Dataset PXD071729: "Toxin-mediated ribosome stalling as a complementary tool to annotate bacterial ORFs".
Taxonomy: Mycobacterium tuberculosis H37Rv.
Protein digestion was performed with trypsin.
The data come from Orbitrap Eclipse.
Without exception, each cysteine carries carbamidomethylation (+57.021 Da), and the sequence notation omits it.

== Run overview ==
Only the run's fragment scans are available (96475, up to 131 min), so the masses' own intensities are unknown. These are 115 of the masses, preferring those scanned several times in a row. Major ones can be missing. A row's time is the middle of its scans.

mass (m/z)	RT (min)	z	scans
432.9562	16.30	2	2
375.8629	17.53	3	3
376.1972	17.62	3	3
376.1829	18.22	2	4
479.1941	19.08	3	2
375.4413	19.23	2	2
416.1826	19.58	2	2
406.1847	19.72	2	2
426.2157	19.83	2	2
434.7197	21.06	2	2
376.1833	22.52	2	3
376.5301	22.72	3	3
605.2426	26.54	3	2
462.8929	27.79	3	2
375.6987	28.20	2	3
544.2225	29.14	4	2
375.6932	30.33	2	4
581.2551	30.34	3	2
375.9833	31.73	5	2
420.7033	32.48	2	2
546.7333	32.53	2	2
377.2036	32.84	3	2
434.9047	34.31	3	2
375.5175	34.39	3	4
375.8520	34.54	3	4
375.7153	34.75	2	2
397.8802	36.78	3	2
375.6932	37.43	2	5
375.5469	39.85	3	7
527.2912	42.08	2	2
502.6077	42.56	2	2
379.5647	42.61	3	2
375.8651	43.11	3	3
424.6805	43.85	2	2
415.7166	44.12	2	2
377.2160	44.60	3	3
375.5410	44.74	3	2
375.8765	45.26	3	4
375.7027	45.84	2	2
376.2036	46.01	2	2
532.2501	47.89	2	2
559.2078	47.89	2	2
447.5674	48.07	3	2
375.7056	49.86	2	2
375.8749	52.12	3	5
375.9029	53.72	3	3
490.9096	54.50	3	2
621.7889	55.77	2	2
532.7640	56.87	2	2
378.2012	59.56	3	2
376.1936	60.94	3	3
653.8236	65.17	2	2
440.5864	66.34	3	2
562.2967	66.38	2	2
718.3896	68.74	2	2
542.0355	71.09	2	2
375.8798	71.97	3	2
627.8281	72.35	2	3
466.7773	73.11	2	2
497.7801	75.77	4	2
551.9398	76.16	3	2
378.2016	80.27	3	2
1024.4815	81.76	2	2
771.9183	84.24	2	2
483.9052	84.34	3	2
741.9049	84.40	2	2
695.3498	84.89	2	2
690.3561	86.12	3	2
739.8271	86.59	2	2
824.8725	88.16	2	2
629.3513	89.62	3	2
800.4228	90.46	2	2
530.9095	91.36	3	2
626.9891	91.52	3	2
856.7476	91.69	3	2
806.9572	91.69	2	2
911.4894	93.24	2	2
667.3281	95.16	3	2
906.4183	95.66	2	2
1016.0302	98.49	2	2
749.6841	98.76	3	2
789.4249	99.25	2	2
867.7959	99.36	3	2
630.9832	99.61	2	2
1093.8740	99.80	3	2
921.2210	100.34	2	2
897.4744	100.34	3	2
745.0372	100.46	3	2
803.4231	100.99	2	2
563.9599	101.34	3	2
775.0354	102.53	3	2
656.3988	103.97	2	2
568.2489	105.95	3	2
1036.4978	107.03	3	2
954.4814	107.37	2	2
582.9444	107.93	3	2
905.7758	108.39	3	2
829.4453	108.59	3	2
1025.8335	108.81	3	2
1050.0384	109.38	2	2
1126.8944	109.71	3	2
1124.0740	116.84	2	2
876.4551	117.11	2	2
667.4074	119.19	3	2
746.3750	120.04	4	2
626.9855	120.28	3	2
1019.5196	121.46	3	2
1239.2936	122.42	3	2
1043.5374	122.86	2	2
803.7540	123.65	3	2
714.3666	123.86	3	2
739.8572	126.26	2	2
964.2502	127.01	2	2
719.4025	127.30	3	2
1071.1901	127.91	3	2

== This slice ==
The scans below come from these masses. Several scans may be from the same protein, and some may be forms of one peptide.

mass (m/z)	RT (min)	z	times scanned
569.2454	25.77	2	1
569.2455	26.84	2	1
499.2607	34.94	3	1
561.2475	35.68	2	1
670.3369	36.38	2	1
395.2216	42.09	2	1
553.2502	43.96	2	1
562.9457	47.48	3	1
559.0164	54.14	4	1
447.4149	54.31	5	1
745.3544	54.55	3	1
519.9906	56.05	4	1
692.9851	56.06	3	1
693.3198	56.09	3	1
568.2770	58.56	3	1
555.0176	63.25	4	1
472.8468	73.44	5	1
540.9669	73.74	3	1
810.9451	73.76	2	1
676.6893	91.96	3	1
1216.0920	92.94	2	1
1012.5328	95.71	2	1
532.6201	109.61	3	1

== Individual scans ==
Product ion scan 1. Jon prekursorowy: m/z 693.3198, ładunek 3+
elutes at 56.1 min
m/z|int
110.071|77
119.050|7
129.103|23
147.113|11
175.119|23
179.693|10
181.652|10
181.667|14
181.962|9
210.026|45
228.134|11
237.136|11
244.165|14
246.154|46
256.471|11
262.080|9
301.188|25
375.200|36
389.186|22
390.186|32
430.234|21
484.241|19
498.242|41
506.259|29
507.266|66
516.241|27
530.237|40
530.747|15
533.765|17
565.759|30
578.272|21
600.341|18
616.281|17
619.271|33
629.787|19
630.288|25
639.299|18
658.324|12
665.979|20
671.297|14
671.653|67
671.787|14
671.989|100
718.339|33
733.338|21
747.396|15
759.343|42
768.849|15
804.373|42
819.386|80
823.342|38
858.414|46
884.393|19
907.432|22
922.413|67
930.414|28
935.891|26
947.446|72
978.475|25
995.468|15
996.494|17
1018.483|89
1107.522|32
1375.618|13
Proposed sequence: DM[Oxidation]AGRFEVHAQTVEDEAR as its M+1 isotope (confidence 99%)
From: ESAT-6-like protein EsxJ (esxJ, P9WNJ9) (or a close relative)
Fragment matches: precursor-CH4SO³⁺+i = 671.989; y9 = 1018.483; y7 = 819.386; immonium H = 110.071; y8 = 947.446; b8 = 922.413; precursor-CH4SO³⁺ = 671.653; b8-CH4SO = 858.414; y2 = 246.154; b7-CH4SO = 759.343; b9²⁺ = 530.237; b7 = 823.342; y3 = 375.200; y6 = 718.339; y5 = 619.271; b10²⁺ = 565.759; y8-NH3 = 930.414; b11²⁺+i = 630.288; y1 = 175.119; y10²⁺ = 578.272; b11²⁺ = 629.787; b9-CH4SO = 995.468; internal-VH = 237.136

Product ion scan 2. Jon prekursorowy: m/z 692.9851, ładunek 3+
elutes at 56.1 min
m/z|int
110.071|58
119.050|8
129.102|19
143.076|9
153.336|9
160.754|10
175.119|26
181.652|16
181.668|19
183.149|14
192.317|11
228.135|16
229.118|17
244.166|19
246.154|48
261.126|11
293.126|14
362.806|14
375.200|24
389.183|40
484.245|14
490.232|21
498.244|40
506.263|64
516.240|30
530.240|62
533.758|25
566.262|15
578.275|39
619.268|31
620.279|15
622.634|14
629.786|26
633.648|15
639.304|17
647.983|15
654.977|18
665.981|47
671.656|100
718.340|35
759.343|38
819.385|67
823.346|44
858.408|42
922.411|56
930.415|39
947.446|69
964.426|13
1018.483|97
Proposed sequence: DM[Oxidation]AGRFEVHAQTVEDEAR (confidence 99%)
From: ESAT-6-like protein EsxJ (esxJ, P9WNJ9) (or a close relative)
Fragment matches: precursor-CH4SO³⁺ = 671.656; y9 = 1018.483; y8 = 947.446; y7 = 819.385; b9²⁺ = 530.240; immonium H = 110.071; b8 = 922.411; y2 = 246.154; b7 = 823.346; b8-CH4SO = 858.408; y8-NH3 = 930.415; y10²⁺ = 578.275; b7-CH4SO = 759.343; y6 = 718.340; y5 = 619.268; b11²⁺ = 629.786; y1 = 175.119; y3 = 375.200; y4 = 490.232; internal-EV = 229.118

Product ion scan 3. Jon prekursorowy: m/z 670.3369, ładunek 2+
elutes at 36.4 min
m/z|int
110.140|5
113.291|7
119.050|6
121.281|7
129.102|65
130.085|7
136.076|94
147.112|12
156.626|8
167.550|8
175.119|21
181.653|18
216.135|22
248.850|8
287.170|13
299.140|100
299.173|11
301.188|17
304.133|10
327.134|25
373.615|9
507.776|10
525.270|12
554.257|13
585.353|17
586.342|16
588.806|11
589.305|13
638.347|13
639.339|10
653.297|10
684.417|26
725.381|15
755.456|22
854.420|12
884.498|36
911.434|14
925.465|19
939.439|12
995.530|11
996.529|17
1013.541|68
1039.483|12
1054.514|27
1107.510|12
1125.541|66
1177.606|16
Proposed sequence: YYEEAVRQPGK (confidence 99%)
From: Small ribosomal subunit protein uS4 (rpsD, P9WH35)
Fragment matches: a2 = 299.140; immonium Y = 136.076; y9 = 1013.541; y1-H2O = 129.102; y8 = 884.498; y6 = 684.417; b2 = 327.134; y7 = 755.456; y5 = 585.353; y3 = 301.188; b7 = 911.434; y10²⁺+i = 589.305; y1 = 147.112; b8 = 1039.483; y10²⁺ = 588.806; y9-H2O = 995.530; y1-NH3 = 130.085

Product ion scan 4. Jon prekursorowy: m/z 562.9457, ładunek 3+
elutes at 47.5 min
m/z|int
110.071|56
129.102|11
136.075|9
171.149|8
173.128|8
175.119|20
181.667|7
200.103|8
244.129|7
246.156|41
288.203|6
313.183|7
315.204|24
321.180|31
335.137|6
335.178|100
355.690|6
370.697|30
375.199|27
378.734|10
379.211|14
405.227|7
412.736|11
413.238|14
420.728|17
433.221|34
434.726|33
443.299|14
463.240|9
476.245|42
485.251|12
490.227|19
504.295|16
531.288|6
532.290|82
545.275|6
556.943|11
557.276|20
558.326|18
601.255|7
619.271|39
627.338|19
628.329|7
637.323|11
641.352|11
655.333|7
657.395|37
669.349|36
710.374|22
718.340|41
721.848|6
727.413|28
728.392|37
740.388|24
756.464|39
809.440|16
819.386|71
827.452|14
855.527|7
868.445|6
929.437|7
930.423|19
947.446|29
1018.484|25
Against scan 2, this peptide measures about 390.12 Da lighter. Shared peaks include that scan's y2, y3, y4, y5, y6, y7, y8 and y9. Moved by the same mass, divided by the ion's charge: scan 2's b7 to 433.221 (b3 here), b8 to 532.290 (b4 here), b9²⁺ to 335.178 (b5²⁺ here), b11²⁺ to 434.726 (b7²⁺ here).
Proposed sequence: RFEVHAQTVEDEAR (confidence 99%)
From: ESAT-6-like protein EsxJ (esxJ, P9WNJ9) (or a close relative)
Fragment matches: b5²⁺ = 335.178; b4 = 532.290; y7 = 819.386; immonium H = 110.071; b8-H2O²⁺ = 476.245; y6 = 718.340; y2 = 246.156; y5 = 619.271; b5 = 669.349; b3 = 433.221; b7²⁺ = 434.726; b6²⁺ = 370.697; y8 = 947.446; y3 = 375.199; y9 = 1018.484; b6 = 740.388; y1 = 175.119; precursor-NH3³⁺ = 557.276; y4 = 490.227; y8-NH3 = 930.423; a4 = 504.295; b8²⁺ = 485.251; precursor-H2O³⁺ = 556.943; a5 = 641.352; internal-AQ = 200.103; a3 = 405.227; y8-H2O = 929.437; y5-H2O = 601.255; b7 = 868.445

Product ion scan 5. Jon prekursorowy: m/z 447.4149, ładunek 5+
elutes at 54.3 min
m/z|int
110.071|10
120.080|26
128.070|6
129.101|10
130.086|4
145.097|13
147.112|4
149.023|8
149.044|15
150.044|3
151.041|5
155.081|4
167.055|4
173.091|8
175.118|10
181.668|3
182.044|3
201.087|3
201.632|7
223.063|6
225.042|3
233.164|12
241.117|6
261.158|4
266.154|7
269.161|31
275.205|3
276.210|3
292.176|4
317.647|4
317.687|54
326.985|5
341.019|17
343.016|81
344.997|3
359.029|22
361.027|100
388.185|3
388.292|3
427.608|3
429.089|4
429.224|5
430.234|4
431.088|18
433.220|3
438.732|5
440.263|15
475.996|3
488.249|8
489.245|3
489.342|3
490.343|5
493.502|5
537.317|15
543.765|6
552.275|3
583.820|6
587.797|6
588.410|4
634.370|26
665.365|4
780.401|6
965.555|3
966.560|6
Proposed sequence: DM[Oxidation]AGRFEVHAQTVEDEARR (confidence 90%)
From: ESAT-6-like protein EsxJ (esxJ, P9WNJ9) (or a close relative)
Fragment matches: immonium F = 120.080; y1 = 175.118; immonium H = 110.071; y8²⁺ = 488.249; y4²⁺ = 266.154; y3²⁺ = 201.632; y10²⁺ = 587.797; y9-NH3²⁺ = 543.765; y6²⁺ = 388.185; y9²⁺ = 552.275

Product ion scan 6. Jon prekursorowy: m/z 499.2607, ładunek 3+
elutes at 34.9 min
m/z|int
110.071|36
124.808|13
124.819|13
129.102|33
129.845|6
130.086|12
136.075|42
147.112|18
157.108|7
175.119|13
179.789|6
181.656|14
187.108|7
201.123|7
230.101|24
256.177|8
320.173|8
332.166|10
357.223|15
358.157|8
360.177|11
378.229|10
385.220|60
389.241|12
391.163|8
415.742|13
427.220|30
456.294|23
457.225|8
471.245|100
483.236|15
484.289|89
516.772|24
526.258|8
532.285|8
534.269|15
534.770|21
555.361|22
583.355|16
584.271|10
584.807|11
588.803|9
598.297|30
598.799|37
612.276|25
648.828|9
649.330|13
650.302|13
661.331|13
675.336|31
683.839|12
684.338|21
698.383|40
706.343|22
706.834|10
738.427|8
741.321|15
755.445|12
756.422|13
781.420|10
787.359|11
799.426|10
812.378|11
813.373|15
Compared with scan 3, this peptide measures about 156.10 Da heavier. Shared peaks include that scan's y1, y7 and y10²⁺. Moved by the same mass: scan 3's b2 to 483.236 (b3 here).
Proposed sequence: RYYEEAVRQPGK (confidence 99%)
From: Small ribosomal subunit protein uS4 (rpsD, P9WH35)
Fragment matches: immonium Y = 136.075; b9²⁺+i = 598.799; y1-H2O = 129.102; b11²⁺ = 675.336; b9²⁺ = 598.297; b4 = 612.276; y1 = 147.112; b8²⁺ = 534.269; b3 = 483.236; b5 = 741.321; y11-H2O²⁺ = 661.331; y1-NH3 = 130.086; y7 = 755.445; y7²⁺ = 378.229; y10²⁺ = 588.803; b2 = 320.173; y7-NH3 = 738.427; y2-NH3 = 187.108

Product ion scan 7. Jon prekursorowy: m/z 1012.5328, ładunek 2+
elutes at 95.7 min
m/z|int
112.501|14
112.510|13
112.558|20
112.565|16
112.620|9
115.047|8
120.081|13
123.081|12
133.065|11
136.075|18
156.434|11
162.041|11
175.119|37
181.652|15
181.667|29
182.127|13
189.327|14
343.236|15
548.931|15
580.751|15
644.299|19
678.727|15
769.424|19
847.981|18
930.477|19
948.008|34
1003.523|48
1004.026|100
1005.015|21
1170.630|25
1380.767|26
Proposed sequence: ETAGERPIPSWLQVVGER (confidence 60%)
From: Small ribosomal subunit protein uS4 (rpsD, P9WH35), if the peptide is right
Fragment matches: precursor-NH3²⁺ = 1004.026; precursor-H2O²⁺ = 1003.523; y1 = 175.119; y17²⁺ = 948.008; y12 = 1380.767; y10 = 1170.630; b6 = 644.299

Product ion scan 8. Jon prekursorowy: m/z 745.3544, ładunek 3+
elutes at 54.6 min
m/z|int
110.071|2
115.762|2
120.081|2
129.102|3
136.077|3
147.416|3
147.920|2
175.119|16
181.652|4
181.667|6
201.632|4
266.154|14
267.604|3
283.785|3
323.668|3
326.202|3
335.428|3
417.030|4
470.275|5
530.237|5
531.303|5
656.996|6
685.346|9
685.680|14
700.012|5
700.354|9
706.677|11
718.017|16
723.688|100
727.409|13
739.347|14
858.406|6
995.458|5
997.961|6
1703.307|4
Proposed sequence: DM[Oxidation]AGRFEVHAQTVEDEARR as its M+1 isotope (confidence 90%)
From: ESAT-6-like protein EsxJ (esxJ, P9WNJ9) (or a close relative)
Fragment matches: precursor-CH4SO³⁺ = 723.688; y1 = 175.119; y4²⁺ = 266.154; precursor-NH3³⁺ = 739.347; y18³⁺ = 706.677; b8-CH4SO = 858.406; b9²⁺ = 530.237; y4 = 531.303; y3²⁺ = 201.632; y5²⁺ = 323.668; immonium H = 110.071; immonium F = 120.081

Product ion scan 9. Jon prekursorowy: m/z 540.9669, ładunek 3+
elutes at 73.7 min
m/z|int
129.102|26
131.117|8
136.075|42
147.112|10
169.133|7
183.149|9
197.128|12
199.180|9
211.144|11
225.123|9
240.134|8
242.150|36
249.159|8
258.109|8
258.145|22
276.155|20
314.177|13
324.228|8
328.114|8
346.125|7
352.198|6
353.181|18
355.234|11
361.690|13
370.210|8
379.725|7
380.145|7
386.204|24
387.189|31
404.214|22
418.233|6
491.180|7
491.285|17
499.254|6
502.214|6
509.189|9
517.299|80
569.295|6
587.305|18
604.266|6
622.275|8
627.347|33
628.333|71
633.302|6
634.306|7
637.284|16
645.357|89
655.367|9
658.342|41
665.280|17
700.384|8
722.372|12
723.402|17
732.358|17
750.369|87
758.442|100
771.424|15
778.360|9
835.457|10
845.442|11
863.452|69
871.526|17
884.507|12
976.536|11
Proposed sequence: IKESEYLLQLQEK (confidence 99%)
From: Small ribosomal subunit protein uS4 (rpsD, P9WH35)
Fragment matches: y6 = 758.442; y5 = 645.357; b6 = 750.369; y4 = 517.299; y5-NH3 = 628.333; b7 = 863.452; immonium Y = 136.075; internal-LQ = 242.150; y5-H2O = 627.347; y3-NH3 = 387.189; y1-H2O = 129.102; y3-H2O = 386.204; y3 = 404.214; y2-H2O = 258.145; y2 = 276.155; b5 = 587.305; y7 = 871.526; b6-H2O = 732.358; y5-H2O²⁺ = 314.177; a6 = 722.372; b7-H2O = 845.442; b8 = 976.536; internal-LLQ = 355.234; a7 = 835.457; y1 = 147.112; internal-ESEY = 509.189; internal-QLQ = 370.210; internal-QE = 258.109; internal-ESE-H2O = 328.114; internal-ESE = 346.125; internal-SEY = 380.145; y6²⁺ = 379.725; internal-QLQE = 499.254; b5-H2O = 569.295

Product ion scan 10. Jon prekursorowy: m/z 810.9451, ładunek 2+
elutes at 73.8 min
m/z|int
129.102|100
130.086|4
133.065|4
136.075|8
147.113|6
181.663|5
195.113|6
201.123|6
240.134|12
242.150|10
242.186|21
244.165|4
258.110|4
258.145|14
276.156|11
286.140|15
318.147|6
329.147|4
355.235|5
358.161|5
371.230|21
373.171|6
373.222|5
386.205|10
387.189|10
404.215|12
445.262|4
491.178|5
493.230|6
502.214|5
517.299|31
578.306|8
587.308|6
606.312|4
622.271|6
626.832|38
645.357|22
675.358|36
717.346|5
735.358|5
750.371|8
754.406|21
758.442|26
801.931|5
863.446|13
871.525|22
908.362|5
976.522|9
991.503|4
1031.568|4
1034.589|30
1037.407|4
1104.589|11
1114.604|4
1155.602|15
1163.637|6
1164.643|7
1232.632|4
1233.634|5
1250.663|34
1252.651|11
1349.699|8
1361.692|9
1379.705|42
Same neutral mass as scan 9, in a different charge state and at about the same time. The peaks in common include that scan's b7, y1, y2, y3, y4, y5, y6 and y7.
Proposed sequence: IKESEYLLQLQEK (confidence 99%)
From: Small ribosomal subunit protein uS4 (rpsD, P9WH35)
Fragment matches: y1-H2O = 129.102; y11 = 1379.705; y10 = 1250.663; y4 = 517.299; y8 = 1034.589; y6 = 758.442; y5 = 645.357; y7 = 871.525; y12²⁺ = 754.406; b2 = 242.186; b3 = 371.230; y2-H2O = 258.145; b7 = 863.446; y3 = 404.215; b9 = 1104.589; y2 = 276.156; y3-H2O = 386.205; internal-LQ = 242.150; y3-NH3 = 387.189; y11-H2O = 1361.692; b6 = 750.371; immonium Y = 136.075; y9+i = 1164.643; y9 = 1163.637; internal-SEYL = 493.230; b5 = 587.308; y1 = 147.113; internal-LLQ = 355.235; y10-NH3 = 1233.634; internal-QE = 258.110; y1-NH3 = 130.086

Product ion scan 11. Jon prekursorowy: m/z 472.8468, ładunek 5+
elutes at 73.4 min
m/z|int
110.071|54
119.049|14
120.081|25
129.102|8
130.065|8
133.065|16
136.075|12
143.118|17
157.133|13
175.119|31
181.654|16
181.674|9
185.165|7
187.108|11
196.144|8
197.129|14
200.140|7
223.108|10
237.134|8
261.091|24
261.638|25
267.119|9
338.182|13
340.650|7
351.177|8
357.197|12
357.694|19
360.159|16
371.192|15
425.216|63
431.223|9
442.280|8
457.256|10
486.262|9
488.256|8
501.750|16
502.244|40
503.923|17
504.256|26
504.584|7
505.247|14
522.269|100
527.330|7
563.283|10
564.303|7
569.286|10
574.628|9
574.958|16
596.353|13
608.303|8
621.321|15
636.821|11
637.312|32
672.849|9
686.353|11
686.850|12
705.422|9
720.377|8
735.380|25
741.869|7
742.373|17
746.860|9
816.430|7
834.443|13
Proposed sequence: QLVSHGHFNVNGVHVNVPSYR (confidence 90%)
From: Small ribosomal subunit protein uS4 (rpsD, P9WH35)
Fragment matches: y4 = 522.269; y3 = 425.216; immonium H = 110.071; b9-NH3²⁺ = 502.244; b12-NH3²⁺ = 637.312; y1 = 175.119; y4-H2O = 504.256; y4²⁺ = 261.638; y6 = 735.380; immonium F = 120.081; b9-H2O²⁺ = 501.750; y11²⁺ = 621.321; b7-H2O²⁺ = 371.192; y4-NH3 = 505.247; internal-VP = 197.129; y2 = 338.182; y7 = 834.443; b13-NH3²⁺ = 686.850; immonium Y = 136.075; b12-H2O²⁺ = 636.821; b13-H2O²⁺ = 686.353; internal-VS = 187.108; y8²⁺ = 486.262; internal-HVN = 351.177; b11-H2O²⁺ = 608.303; internal-VH = 237.134; y10²⁺ = 564.303; y7-H2O = 816.430

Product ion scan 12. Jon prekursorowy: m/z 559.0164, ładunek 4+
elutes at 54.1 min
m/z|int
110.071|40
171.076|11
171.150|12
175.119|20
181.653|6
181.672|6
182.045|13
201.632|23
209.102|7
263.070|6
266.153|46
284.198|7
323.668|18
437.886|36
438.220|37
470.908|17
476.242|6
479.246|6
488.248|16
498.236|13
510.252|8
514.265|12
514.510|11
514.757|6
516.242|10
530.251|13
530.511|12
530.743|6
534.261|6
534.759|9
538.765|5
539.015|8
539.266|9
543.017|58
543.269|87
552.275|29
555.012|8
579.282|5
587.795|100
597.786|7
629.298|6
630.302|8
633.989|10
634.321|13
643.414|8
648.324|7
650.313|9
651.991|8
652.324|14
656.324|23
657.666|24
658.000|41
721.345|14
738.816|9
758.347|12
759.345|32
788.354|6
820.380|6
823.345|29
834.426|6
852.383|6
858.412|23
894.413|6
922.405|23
Same neutral mass as scan 5, at another charge and at about the same time. Shared peaks include scan 5's y1, y3²⁺, y4²⁺, y8²⁺, y9²⁺ and y10²⁺.
Proposed sequence: DM[Oxidation]AGRFEVHAQTVEDEARR (confidence 99%)
From: ESAT-6-like protein EsxJ (esxJ, P9WNJ9) (or a close relative)
Fragment matches: y10²⁺ = 587.795; y9-H2O²⁺ = 543.269; precursor-CH4SO⁴⁺ = 543.017; y4²⁺ = 266.153; y17³⁺+i = 658.000; immonium H = 110.071; y11³⁺+i = 438.220; y11³⁺ = 437.886; b7-CH4SO = 759.345; b7 = 823.345; y9²⁺ = 552.275; y17³⁺ = 657.666; b8 = 922.405; y11²⁺ = 656.324; b8-CH4SO = 858.412; y3²⁺ = 201.632; y1 = 175.119; y5²⁺ = 323.668; y12³⁺ = 470.908; y8²⁺ = 488.248; y16³⁺+i = 634.321; y6-NH3 = 758.347; y16³⁺ = 633.989; b6-CH4SO = 630.302; internal-HA = 209.102; a8 = 894.413; y5-NH3 = 629.298; y8-H2O²⁺ = 479.246; b2 = 263.070; y10-NH3²⁺ = 579.282

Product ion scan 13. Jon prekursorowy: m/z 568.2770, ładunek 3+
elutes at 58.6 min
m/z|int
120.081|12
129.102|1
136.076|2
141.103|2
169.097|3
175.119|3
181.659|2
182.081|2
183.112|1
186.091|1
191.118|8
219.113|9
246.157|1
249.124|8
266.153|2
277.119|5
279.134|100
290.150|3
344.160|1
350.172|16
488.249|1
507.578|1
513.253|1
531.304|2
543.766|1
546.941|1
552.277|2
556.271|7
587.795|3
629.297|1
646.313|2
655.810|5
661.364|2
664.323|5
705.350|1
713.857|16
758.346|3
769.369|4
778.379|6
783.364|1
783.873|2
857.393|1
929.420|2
Against scan 12, the neutral mass is about 530.23 Da lighter. The peaks in common include scan 12's y1, y4²⁺, y8²⁺, y9²⁺ and y10²⁺.
Proposed sequence: FEVH[Oxidation]AQTVEDEARR (confidence 75%)
From: ESAT-6-like protein EsxJ (esxJ, P9WNJ9) (or a close relative), if the peptide is right
Fragment matches: y12²⁺ = 713.857; immonium F = 120.081; a2 = 249.124; y13²⁺ = 778.379; y11-NH3²⁺ = 655.810; y11²⁺ = 664.323; b2 = 277.119; y13-H2O²⁺ = 769.369; y1 = 175.119; y6-NH3 = 758.346; y10²⁺ = 587.795; y4²⁺ = 266.153; y4 = 531.304; y9²⁺ = 552.277; y8²⁺ = 488.249; y12-NH3²⁺ = 705.350; y9-NH3²⁺ = 543.766; y5-NH3 = 629.297

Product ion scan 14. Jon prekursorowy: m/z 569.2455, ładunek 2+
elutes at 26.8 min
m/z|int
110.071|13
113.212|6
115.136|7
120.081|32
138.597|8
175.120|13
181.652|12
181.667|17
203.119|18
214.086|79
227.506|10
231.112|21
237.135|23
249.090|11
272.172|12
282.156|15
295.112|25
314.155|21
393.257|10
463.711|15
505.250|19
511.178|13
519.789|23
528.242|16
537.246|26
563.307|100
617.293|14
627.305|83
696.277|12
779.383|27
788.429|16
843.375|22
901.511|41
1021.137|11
Proposed sequence: FM[Oxidation]TDPHAM[Oxidation]R (confidence 90%)
From: ESAT-6-like protein EsxJ (esxJ, P9WNJ9) (or a close relative)
Fragment matches: y5-CH4SO = 563.307; y5 = 627.305; immonium F = 120.081; y7-CH4SO = 779.383; precursor-CH4SO²⁺ = 537.246; b2 = 295.112; y7 = 843.375; y5²⁺ = 314.155; b2-CH4SO = 231.112; y5-CH4SO²⁺ = 282.156; immonium H = 110.071; y1 = 175.120

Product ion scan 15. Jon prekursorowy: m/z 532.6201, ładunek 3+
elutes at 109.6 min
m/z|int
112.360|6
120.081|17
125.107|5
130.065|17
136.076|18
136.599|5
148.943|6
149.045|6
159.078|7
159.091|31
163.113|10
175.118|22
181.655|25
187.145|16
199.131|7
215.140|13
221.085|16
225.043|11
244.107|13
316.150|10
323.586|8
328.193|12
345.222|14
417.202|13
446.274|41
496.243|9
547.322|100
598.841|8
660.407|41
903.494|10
Proposed sequence: LTSDLYGWLTTVAR (confidence 99%)
From: Conserved protein (Rv3369, O50398)
Fragment matches: y5 = 547.322; y6 = 660.407; y4 = 446.274; immonium W = 159.091; y1 = 175.118; immonium Y = 136.076; a2 = 187.145; y3 = 345.222; b4 = 417.202; internal-GW = 244.107; b2 = 215.140; y3-NH3 = 328.193; y8 = 903.494; internal-SDL = 316.150

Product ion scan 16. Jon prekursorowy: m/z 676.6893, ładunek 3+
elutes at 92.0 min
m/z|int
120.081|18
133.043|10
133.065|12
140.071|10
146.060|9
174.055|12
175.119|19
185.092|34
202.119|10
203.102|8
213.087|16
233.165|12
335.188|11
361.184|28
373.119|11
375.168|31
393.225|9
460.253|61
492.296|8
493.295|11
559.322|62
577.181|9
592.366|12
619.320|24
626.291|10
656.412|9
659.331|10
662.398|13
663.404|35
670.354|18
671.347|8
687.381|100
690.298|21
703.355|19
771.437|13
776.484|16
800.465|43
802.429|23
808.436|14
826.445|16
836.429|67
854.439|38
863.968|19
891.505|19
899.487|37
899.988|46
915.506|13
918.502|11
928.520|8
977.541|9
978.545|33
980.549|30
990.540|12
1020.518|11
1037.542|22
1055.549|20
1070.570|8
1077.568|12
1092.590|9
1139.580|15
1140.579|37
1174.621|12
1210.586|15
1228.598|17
Proposed sequence: ETAGERPIPSW[Trp->Kynurenin]LQVVGER (confidence 90%)
From: Small ribosomal subunit protein uS4 (rpsD, P9WH35)
Fragment matches: y6 = 687.381; b8-H2O = 836.429; y5 = 559.322; y4 = 460.253; y16²⁺+i = 899.988; y7 = 800.465; b8 = 854.439; y16²⁺ = 899.487; internal-PS = 185.092; internal-PSW[Trp->Kynurenin] = 375.168; y3 = 361.184; y1 = 175.119; y15²⁺ = 863.968; y6-NH3 = 670.354; b11 = 1228.598; b2-H2O = 213.087; y14-H2O²⁺ = 826.445; b11-H2O = 1210.586; y9 = 1077.568; y8 = 990.540; y10 = 1174.621; b10-H2O = 1020.518; y6-H2O²⁺ = 335.188; b6-H2O = 626.291; b12²⁺ = 671.347; a2 = 203.102

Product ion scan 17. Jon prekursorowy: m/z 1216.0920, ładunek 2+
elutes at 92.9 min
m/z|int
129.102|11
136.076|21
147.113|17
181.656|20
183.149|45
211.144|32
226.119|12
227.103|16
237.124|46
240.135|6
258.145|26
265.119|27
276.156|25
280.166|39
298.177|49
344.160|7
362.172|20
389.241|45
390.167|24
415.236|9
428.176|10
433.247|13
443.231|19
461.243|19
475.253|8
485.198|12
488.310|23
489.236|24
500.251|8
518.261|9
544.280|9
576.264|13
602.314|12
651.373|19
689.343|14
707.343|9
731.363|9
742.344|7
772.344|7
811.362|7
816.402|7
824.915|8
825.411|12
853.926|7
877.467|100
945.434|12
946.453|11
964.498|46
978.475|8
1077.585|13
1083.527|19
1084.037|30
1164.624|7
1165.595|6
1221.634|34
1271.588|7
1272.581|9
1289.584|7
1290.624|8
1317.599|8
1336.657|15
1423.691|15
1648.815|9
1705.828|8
Proposed sequence: unassigned
A peptide near this m/z would explain some peaks: TYPLSYGPQSDGSLSPEYVIEK (2+, m/z 1215.59): y1 = 147.113; b2 = 265.119; y2 = 276.156; b3 = 362.172; y3 = 389.241; b4 = 475.253; y4 = 488.310; y5 = 651.373; y7 = 877.467; y8 = 964.498; y9 = 1077.585; y11 = 1221.634; y12 = 1336.657; y13 = 1423.691; y15 = 1648.815; y16 = 1705.828

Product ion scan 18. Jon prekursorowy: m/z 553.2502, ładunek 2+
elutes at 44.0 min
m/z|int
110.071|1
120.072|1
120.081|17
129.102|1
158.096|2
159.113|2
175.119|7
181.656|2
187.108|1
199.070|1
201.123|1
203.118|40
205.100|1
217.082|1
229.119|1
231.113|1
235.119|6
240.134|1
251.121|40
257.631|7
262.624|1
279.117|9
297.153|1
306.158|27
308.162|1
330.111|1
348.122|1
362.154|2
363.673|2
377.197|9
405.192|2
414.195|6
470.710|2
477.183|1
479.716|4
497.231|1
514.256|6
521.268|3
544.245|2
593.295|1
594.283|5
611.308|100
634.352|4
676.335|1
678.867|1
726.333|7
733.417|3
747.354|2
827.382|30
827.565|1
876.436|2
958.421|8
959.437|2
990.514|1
Proposed sequence: FMTDPHAMR (confidence 99%)
From: ESAT-6-like protein EsxJ (esxJ, P9WNJ9) (or a close relative)
Fragment matches: y5 = 611.308; a2 = 251.121; y7 = 827.382; y2 = 306.158; immonium F = 120.081; y3 = 377.197; b2 = 279.117; y8 = 958.421; y6 = 726.333; y1 = 175.119; y4²⁺ = 257.631; y4 = 514.256; y7²⁺ = 414.195; internal-PH = 235.119; y5-NH3 = 594.283; y8²⁺ = 479.716; y7-H2O²⁺ = 405.192; y6²⁺ = 363.673; y8-H2O²⁺ = 470.710; precursor-H2O²⁺ = 544.245; b3-H2O = 362.154; internal-MTD = 348.122; internal-MTD-H2O = 330.111; immonium H = 110.071; internal-TD-H2O = 199.070; b4-H2O = 477.183; y4-NH3 = 497.231; internal-TD = 217.082

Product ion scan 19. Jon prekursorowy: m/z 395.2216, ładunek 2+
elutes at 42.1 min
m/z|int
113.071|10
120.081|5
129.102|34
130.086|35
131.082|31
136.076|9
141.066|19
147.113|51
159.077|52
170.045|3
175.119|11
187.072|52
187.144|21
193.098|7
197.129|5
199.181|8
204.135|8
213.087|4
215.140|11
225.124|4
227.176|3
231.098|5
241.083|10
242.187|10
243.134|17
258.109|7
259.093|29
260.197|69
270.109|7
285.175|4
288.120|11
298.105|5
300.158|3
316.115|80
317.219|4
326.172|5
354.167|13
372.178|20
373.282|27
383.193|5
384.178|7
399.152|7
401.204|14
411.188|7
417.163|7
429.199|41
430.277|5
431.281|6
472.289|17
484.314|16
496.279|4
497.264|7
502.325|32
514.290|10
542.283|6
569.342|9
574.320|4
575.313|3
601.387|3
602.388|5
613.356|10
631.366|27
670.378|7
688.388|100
Proposed sequence: TGEELLK (confidence 99%)
From: Small ribosomal subunit protein uS4 (rpsD, P9WH35)
Fragment matches: y6 = 688.388; internal-GEE = 316.115; y2 = 260.197; internal-GE = 187.072; b2 = 159.077; y1 = 147.113; internal-GEEL = 429.199; y1-NH3 = 130.086; y1-H2O = 129.102; y4 = 502.325; a2 = 131.082; internal-EE = 259.093; y3 = 373.282; y5 = 631.366; internal-EEL = 372.178; b2-H2O = 141.066; internal-EL = 243.134; y4-H2O = 484.314; internal-EEL-H2O = 354.167; b3 = 288.120; internal-EL-CO = 215.140; y2-H2O = 242.187; y5-H2O = 613.356; internal-EE-H2O = 241.083; internal-LL-CO = 199.181; b4-H2O = 399.152; b3-H2O = 270.109; b4 = 417.163; y6-H2O = 670.378; internal-GEE-H2O = 298.105; internal-EE-CO = 231.098; internal-EL-H2O = 225.124; internal-LL = 227.176

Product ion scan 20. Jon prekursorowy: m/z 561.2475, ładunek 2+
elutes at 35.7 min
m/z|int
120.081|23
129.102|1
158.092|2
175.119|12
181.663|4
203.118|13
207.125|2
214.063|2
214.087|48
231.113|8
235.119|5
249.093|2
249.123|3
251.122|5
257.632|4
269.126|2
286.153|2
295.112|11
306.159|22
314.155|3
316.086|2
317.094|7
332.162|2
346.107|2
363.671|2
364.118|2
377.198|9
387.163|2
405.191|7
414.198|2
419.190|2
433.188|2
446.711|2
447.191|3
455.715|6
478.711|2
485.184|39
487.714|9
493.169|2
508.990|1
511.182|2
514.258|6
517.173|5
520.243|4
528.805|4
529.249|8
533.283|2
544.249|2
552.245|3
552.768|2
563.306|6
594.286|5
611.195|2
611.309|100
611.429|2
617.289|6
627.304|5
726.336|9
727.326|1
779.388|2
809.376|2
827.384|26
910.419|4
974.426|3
Compared with scan 14, the neutral mass is about 16.00 Da lighter. Shared peaks include that scan's b2 and y1. Moved by the same mass: scan 14's y5 to 611.309, y7 to 827.384.
Proposed sequence: FM[Oxidation]TDPHAMR (confidence 99%)
From: ESAT-6-like protein EsxJ (esxJ, P9WNJ9) (or a close relative)
Fragment matches: y5 = 611.309; y7 = 827.384; immonium F = 120.081; y2 = 306.159; y1 = 175.119; b2 = 295.112; y8²⁺ = 487.714; y3 = 377.198; y6 = 726.336; precursor-CH4SO²⁺ = 529.249; b2-CH4SO = 231.113; y7-H2O²⁺ = 405.191; y4 = 514.258; y8-CH4SO²⁺ = 455.715; y5-NH3 = 594.286; internal-PH = 235.119; y8-CH4SO = 910.419; y4²⁺ = 257.632; y8 = 974.426; b4-CH4SO = 447.191; precursor-H2O²⁺ = 552.245; b4 = 511.182; internal-M[Oxidation]T = 249.093; b3-CH4SO = 332.162; internal-M[Oxidation]TD = 364.118; y7-H2O = 809.376; y8-H2O²⁺ = 478.711; internal-PH-CO = 207.125; y1-NH3 = 158.092; y6²⁺ = 363.671; y7²⁺ = 414.198; internal-M[Oxidation]TD-H2O = 346.107

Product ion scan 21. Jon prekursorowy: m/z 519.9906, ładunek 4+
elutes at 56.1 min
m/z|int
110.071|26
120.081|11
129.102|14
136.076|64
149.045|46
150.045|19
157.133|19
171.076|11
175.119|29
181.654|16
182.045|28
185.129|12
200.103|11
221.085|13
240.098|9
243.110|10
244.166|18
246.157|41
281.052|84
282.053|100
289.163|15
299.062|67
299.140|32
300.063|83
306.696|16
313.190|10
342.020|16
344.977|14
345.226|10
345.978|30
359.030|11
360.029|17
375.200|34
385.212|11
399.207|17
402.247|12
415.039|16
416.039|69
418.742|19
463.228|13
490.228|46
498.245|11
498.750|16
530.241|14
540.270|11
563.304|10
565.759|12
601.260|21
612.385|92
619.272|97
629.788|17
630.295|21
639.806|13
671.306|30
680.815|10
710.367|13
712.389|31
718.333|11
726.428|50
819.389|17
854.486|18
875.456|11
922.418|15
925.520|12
The same neutral mass as scan 2, in a different charge state and at about the same time. Recurring here: that scan's b11²⁺, y1, y2, y3, y4, y5, y6 and y7.
Proposed sequence: DM[Oxidation]AGRFEVHAQTVEDEAR (confidence 99%)
From: ESAT-6-like protein EsxJ (esxJ, P9WNJ9) (or a close relative)
Fragment matches: y5 = 619.272; y4 = 490.228; y2 = 246.157; y3 = 375.200; b12-H2O²⁺ = 671.306; y1 = 175.119; immonium H = 110.071; b11²⁺+i = 630.295; y5-H2O = 601.260; b11²⁺ = 629.788; y7 = 819.389; b8 = 922.418; b9²⁺ = 530.241; b10²⁺ = 565.759; immonium F = 120.081; y6 = 718.333
Likely co-fragmented peptide: LAQNPLINR (2+, m/z 519.81): b2 = 185.129; y2 = 289.163; b3 = 313.190; y3 = 402.247; y5 = 612.385; y6 = 726.428; y7 = 854.486; y8 = 925.520

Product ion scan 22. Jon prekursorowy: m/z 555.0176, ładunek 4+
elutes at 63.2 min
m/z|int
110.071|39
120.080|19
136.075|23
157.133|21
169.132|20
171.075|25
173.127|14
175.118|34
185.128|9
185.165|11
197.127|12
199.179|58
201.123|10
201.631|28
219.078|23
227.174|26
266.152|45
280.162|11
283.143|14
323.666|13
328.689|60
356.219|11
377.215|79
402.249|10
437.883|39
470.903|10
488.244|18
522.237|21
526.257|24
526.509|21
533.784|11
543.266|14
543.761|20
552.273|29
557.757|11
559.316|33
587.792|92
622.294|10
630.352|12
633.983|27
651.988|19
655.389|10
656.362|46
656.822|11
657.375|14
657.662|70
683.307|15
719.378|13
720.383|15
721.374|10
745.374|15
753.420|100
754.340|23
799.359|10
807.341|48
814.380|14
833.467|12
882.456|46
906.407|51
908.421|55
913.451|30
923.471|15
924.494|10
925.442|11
Compared with scan 12, the neutral mass is about 16.00 Da lighter. Shared peaks include that scan's y5²⁺, y8²⁺, y9²⁺, y10²⁺, y11³⁺, y12³⁺, y16³⁺ and y17³⁺. Moved by the same mass: that scan's b7 to 807.341, b8 to 906.407.
Proposed sequence: DMAGRFEVHAQTVEDEARR (confidence 99%)
From: ESAT-6-like protein EsxJ (esxJ, P9WNJ9) (or a close relative)
Fragment matches: y10²⁺ = 587.792; y17³⁺ = 657.662; b8 = 906.407; b7 = 807.341; y4²⁺ = 266.152; y11³⁺ = 437.883; immonium H = 110.071; y1 = 175.118; y15-NH3²⁺ = 913.451; y9²⁺ = 552.273; y3²⁺ = 201.631; y16³⁺ = 633.983; y18⁴⁺ = 526.257; a2 = 219.078; b9²⁺ = 522.237; y18⁴⁺+i = 526.509; y9-NH3²⁺ = 543.761; immonium F = 120.080; y8²⁺ = 488.244; y9-H2O²⁺ = 543.266; internal-TV-CO = 173.127; y5²⁺ = 323.666; b10²⁺ = 557.757; internal-TV = 201.123; y12³⁺ = 470.903

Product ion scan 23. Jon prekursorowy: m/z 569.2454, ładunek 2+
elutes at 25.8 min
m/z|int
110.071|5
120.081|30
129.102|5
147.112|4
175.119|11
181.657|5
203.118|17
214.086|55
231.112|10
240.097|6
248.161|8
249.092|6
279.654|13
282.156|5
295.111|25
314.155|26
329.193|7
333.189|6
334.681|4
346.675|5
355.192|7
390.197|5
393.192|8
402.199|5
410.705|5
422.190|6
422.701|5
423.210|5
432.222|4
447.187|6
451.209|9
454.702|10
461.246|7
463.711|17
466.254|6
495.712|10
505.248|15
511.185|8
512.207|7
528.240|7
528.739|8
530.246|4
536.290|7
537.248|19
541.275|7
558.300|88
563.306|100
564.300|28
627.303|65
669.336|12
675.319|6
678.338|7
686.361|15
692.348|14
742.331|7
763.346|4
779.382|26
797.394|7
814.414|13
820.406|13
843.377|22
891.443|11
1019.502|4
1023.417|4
Same precursor as scan 14. The peaks in common include that scan's b2, y1, y5, y5²⁺ and y7.
Proposed sequence: FM[Oxidation]TDPHAM[Oxidation]R (confidence 99%)
From: ESAT-6-like protein EsxJ (esxJ, P9WNJ9) (or a close relative)
Fragment matches: y5-CH4SO = 563.306; y5 = 627.303; immonium F = 120.081; y7-CH4SO = 779.382; y5²⁺ = 314.155; b2 = 295.111; y7 = 843.377; precursor-CH4SO²⁺ = 537.248; y8-CH4SO²⁺ = 463.711; y1 = 175.119; b2-CH4SO = 231.112; y8²⁺ = 495.712; y3 = 393.192; b4 = 511.185; y6 = 742.331; y3-CH4SO = 329.193; b4-CH4SO = 447.187; y4-CH4SO = 466.254; y7²⁺ = 422.190; immonium H = 110.071; y5-CH4SO²⁺ = 282.156; y4 = 530.246
Likely co-fragmented peptide: ANQHLQQAQQPQTGR (3+, m/z 568.96): y3 = 333.189; y4 = 461.246; y5 = 558.300; y6 = 686.361; b6 = 692.348; y7 = 814.414; b7 = 820.406; b8 = 891.443; b9 = 1019.502

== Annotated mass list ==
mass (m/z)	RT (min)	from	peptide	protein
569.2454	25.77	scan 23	FM[Oxidation]TDPHAM[Oxidation]R	esxJ (or a close relative)
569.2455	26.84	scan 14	FM[Oxidation]TDPHAM[Oxidation]R	esxJ (or a close relative)
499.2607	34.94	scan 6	RYYEEAVRQPGK	rpsD
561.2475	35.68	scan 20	FM[Oxidation]TDPHAMR	esxJ (or a close relative)
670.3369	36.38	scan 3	YYEEAVRQPGK	rpsD
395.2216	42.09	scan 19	TGEELLK	rpsD
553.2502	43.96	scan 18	FMTDPHAMR	esxJ (or a close relative)
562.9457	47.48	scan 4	RFEVHAQTVEDEAR	esxJ (or a close relative)
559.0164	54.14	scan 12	DM[Oxidation]AGRFEVHAQTVEDEARR	esxJ (or a close relative)
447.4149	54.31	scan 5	DM[Oxidation]AGRFEVHAQTVEDEARR	esxJ (or a close relative)
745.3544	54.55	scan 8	DM[Oxidation]AGRFEVHAQTVEDEARR as its M+1 isotope	esxJ (or a close relative)
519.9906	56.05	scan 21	DM[Oxidation]AGRFEVHAQTVEDEAR	esxJ (or a close relative)
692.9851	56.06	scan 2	DM[Oxidation]AGRFEVHAQTVEDEAR	esxJ (or a close relative)
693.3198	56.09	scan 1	DM[Oxidation]AGRFEVHAQTVEDEAR as its M+1 isotope	esxJ (or a close relative)
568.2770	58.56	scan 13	FEVH[Oxidation]AQTVEDEARR (uncertain)	esxJ (or a close relative), if the peptide is right
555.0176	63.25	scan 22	DMAGRFEVHAQTVEDEARR	esxJ (or a close relative)
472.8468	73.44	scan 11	QLVSHGHFNVNGVHVNVPSYR	rpsD
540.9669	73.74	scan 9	IKESEYLLQLQEK	rpsD
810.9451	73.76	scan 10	IKESEYLLQLQEK	rpsD
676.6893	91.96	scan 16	ETAGERPIPSW[Trp->Kynurenin]LQVVGER	rpsD
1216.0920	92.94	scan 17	unknown	-
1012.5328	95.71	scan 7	ETAGERPIPSWLQVVGER (uncertain)	rpsD, if the peptide is right
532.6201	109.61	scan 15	LTSDLYGWLTTVAR	Conserved protein (O50398)

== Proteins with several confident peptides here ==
- Scans 1, 2, 4, 5, 8, 12, 14, 18, 20, 21, 22 and 23: 4 peptides of ESAT-6-like protein EsxJ (esxJ, P9WNJ9). These scans cover residues 5-32 of its 98 residues. Each could also come from a close relative. Scan 13 may belong here too.
- Scans 3, 6, 9, 10, 11, 16 and 19: 6 peptides of Small ribosomal subunit protein uS4 (rpsD, P9WH35). These scans cover residues 41-53, 69-87, 111-131 and 155-172 of its 201 residues. Scan 7 may belong here too.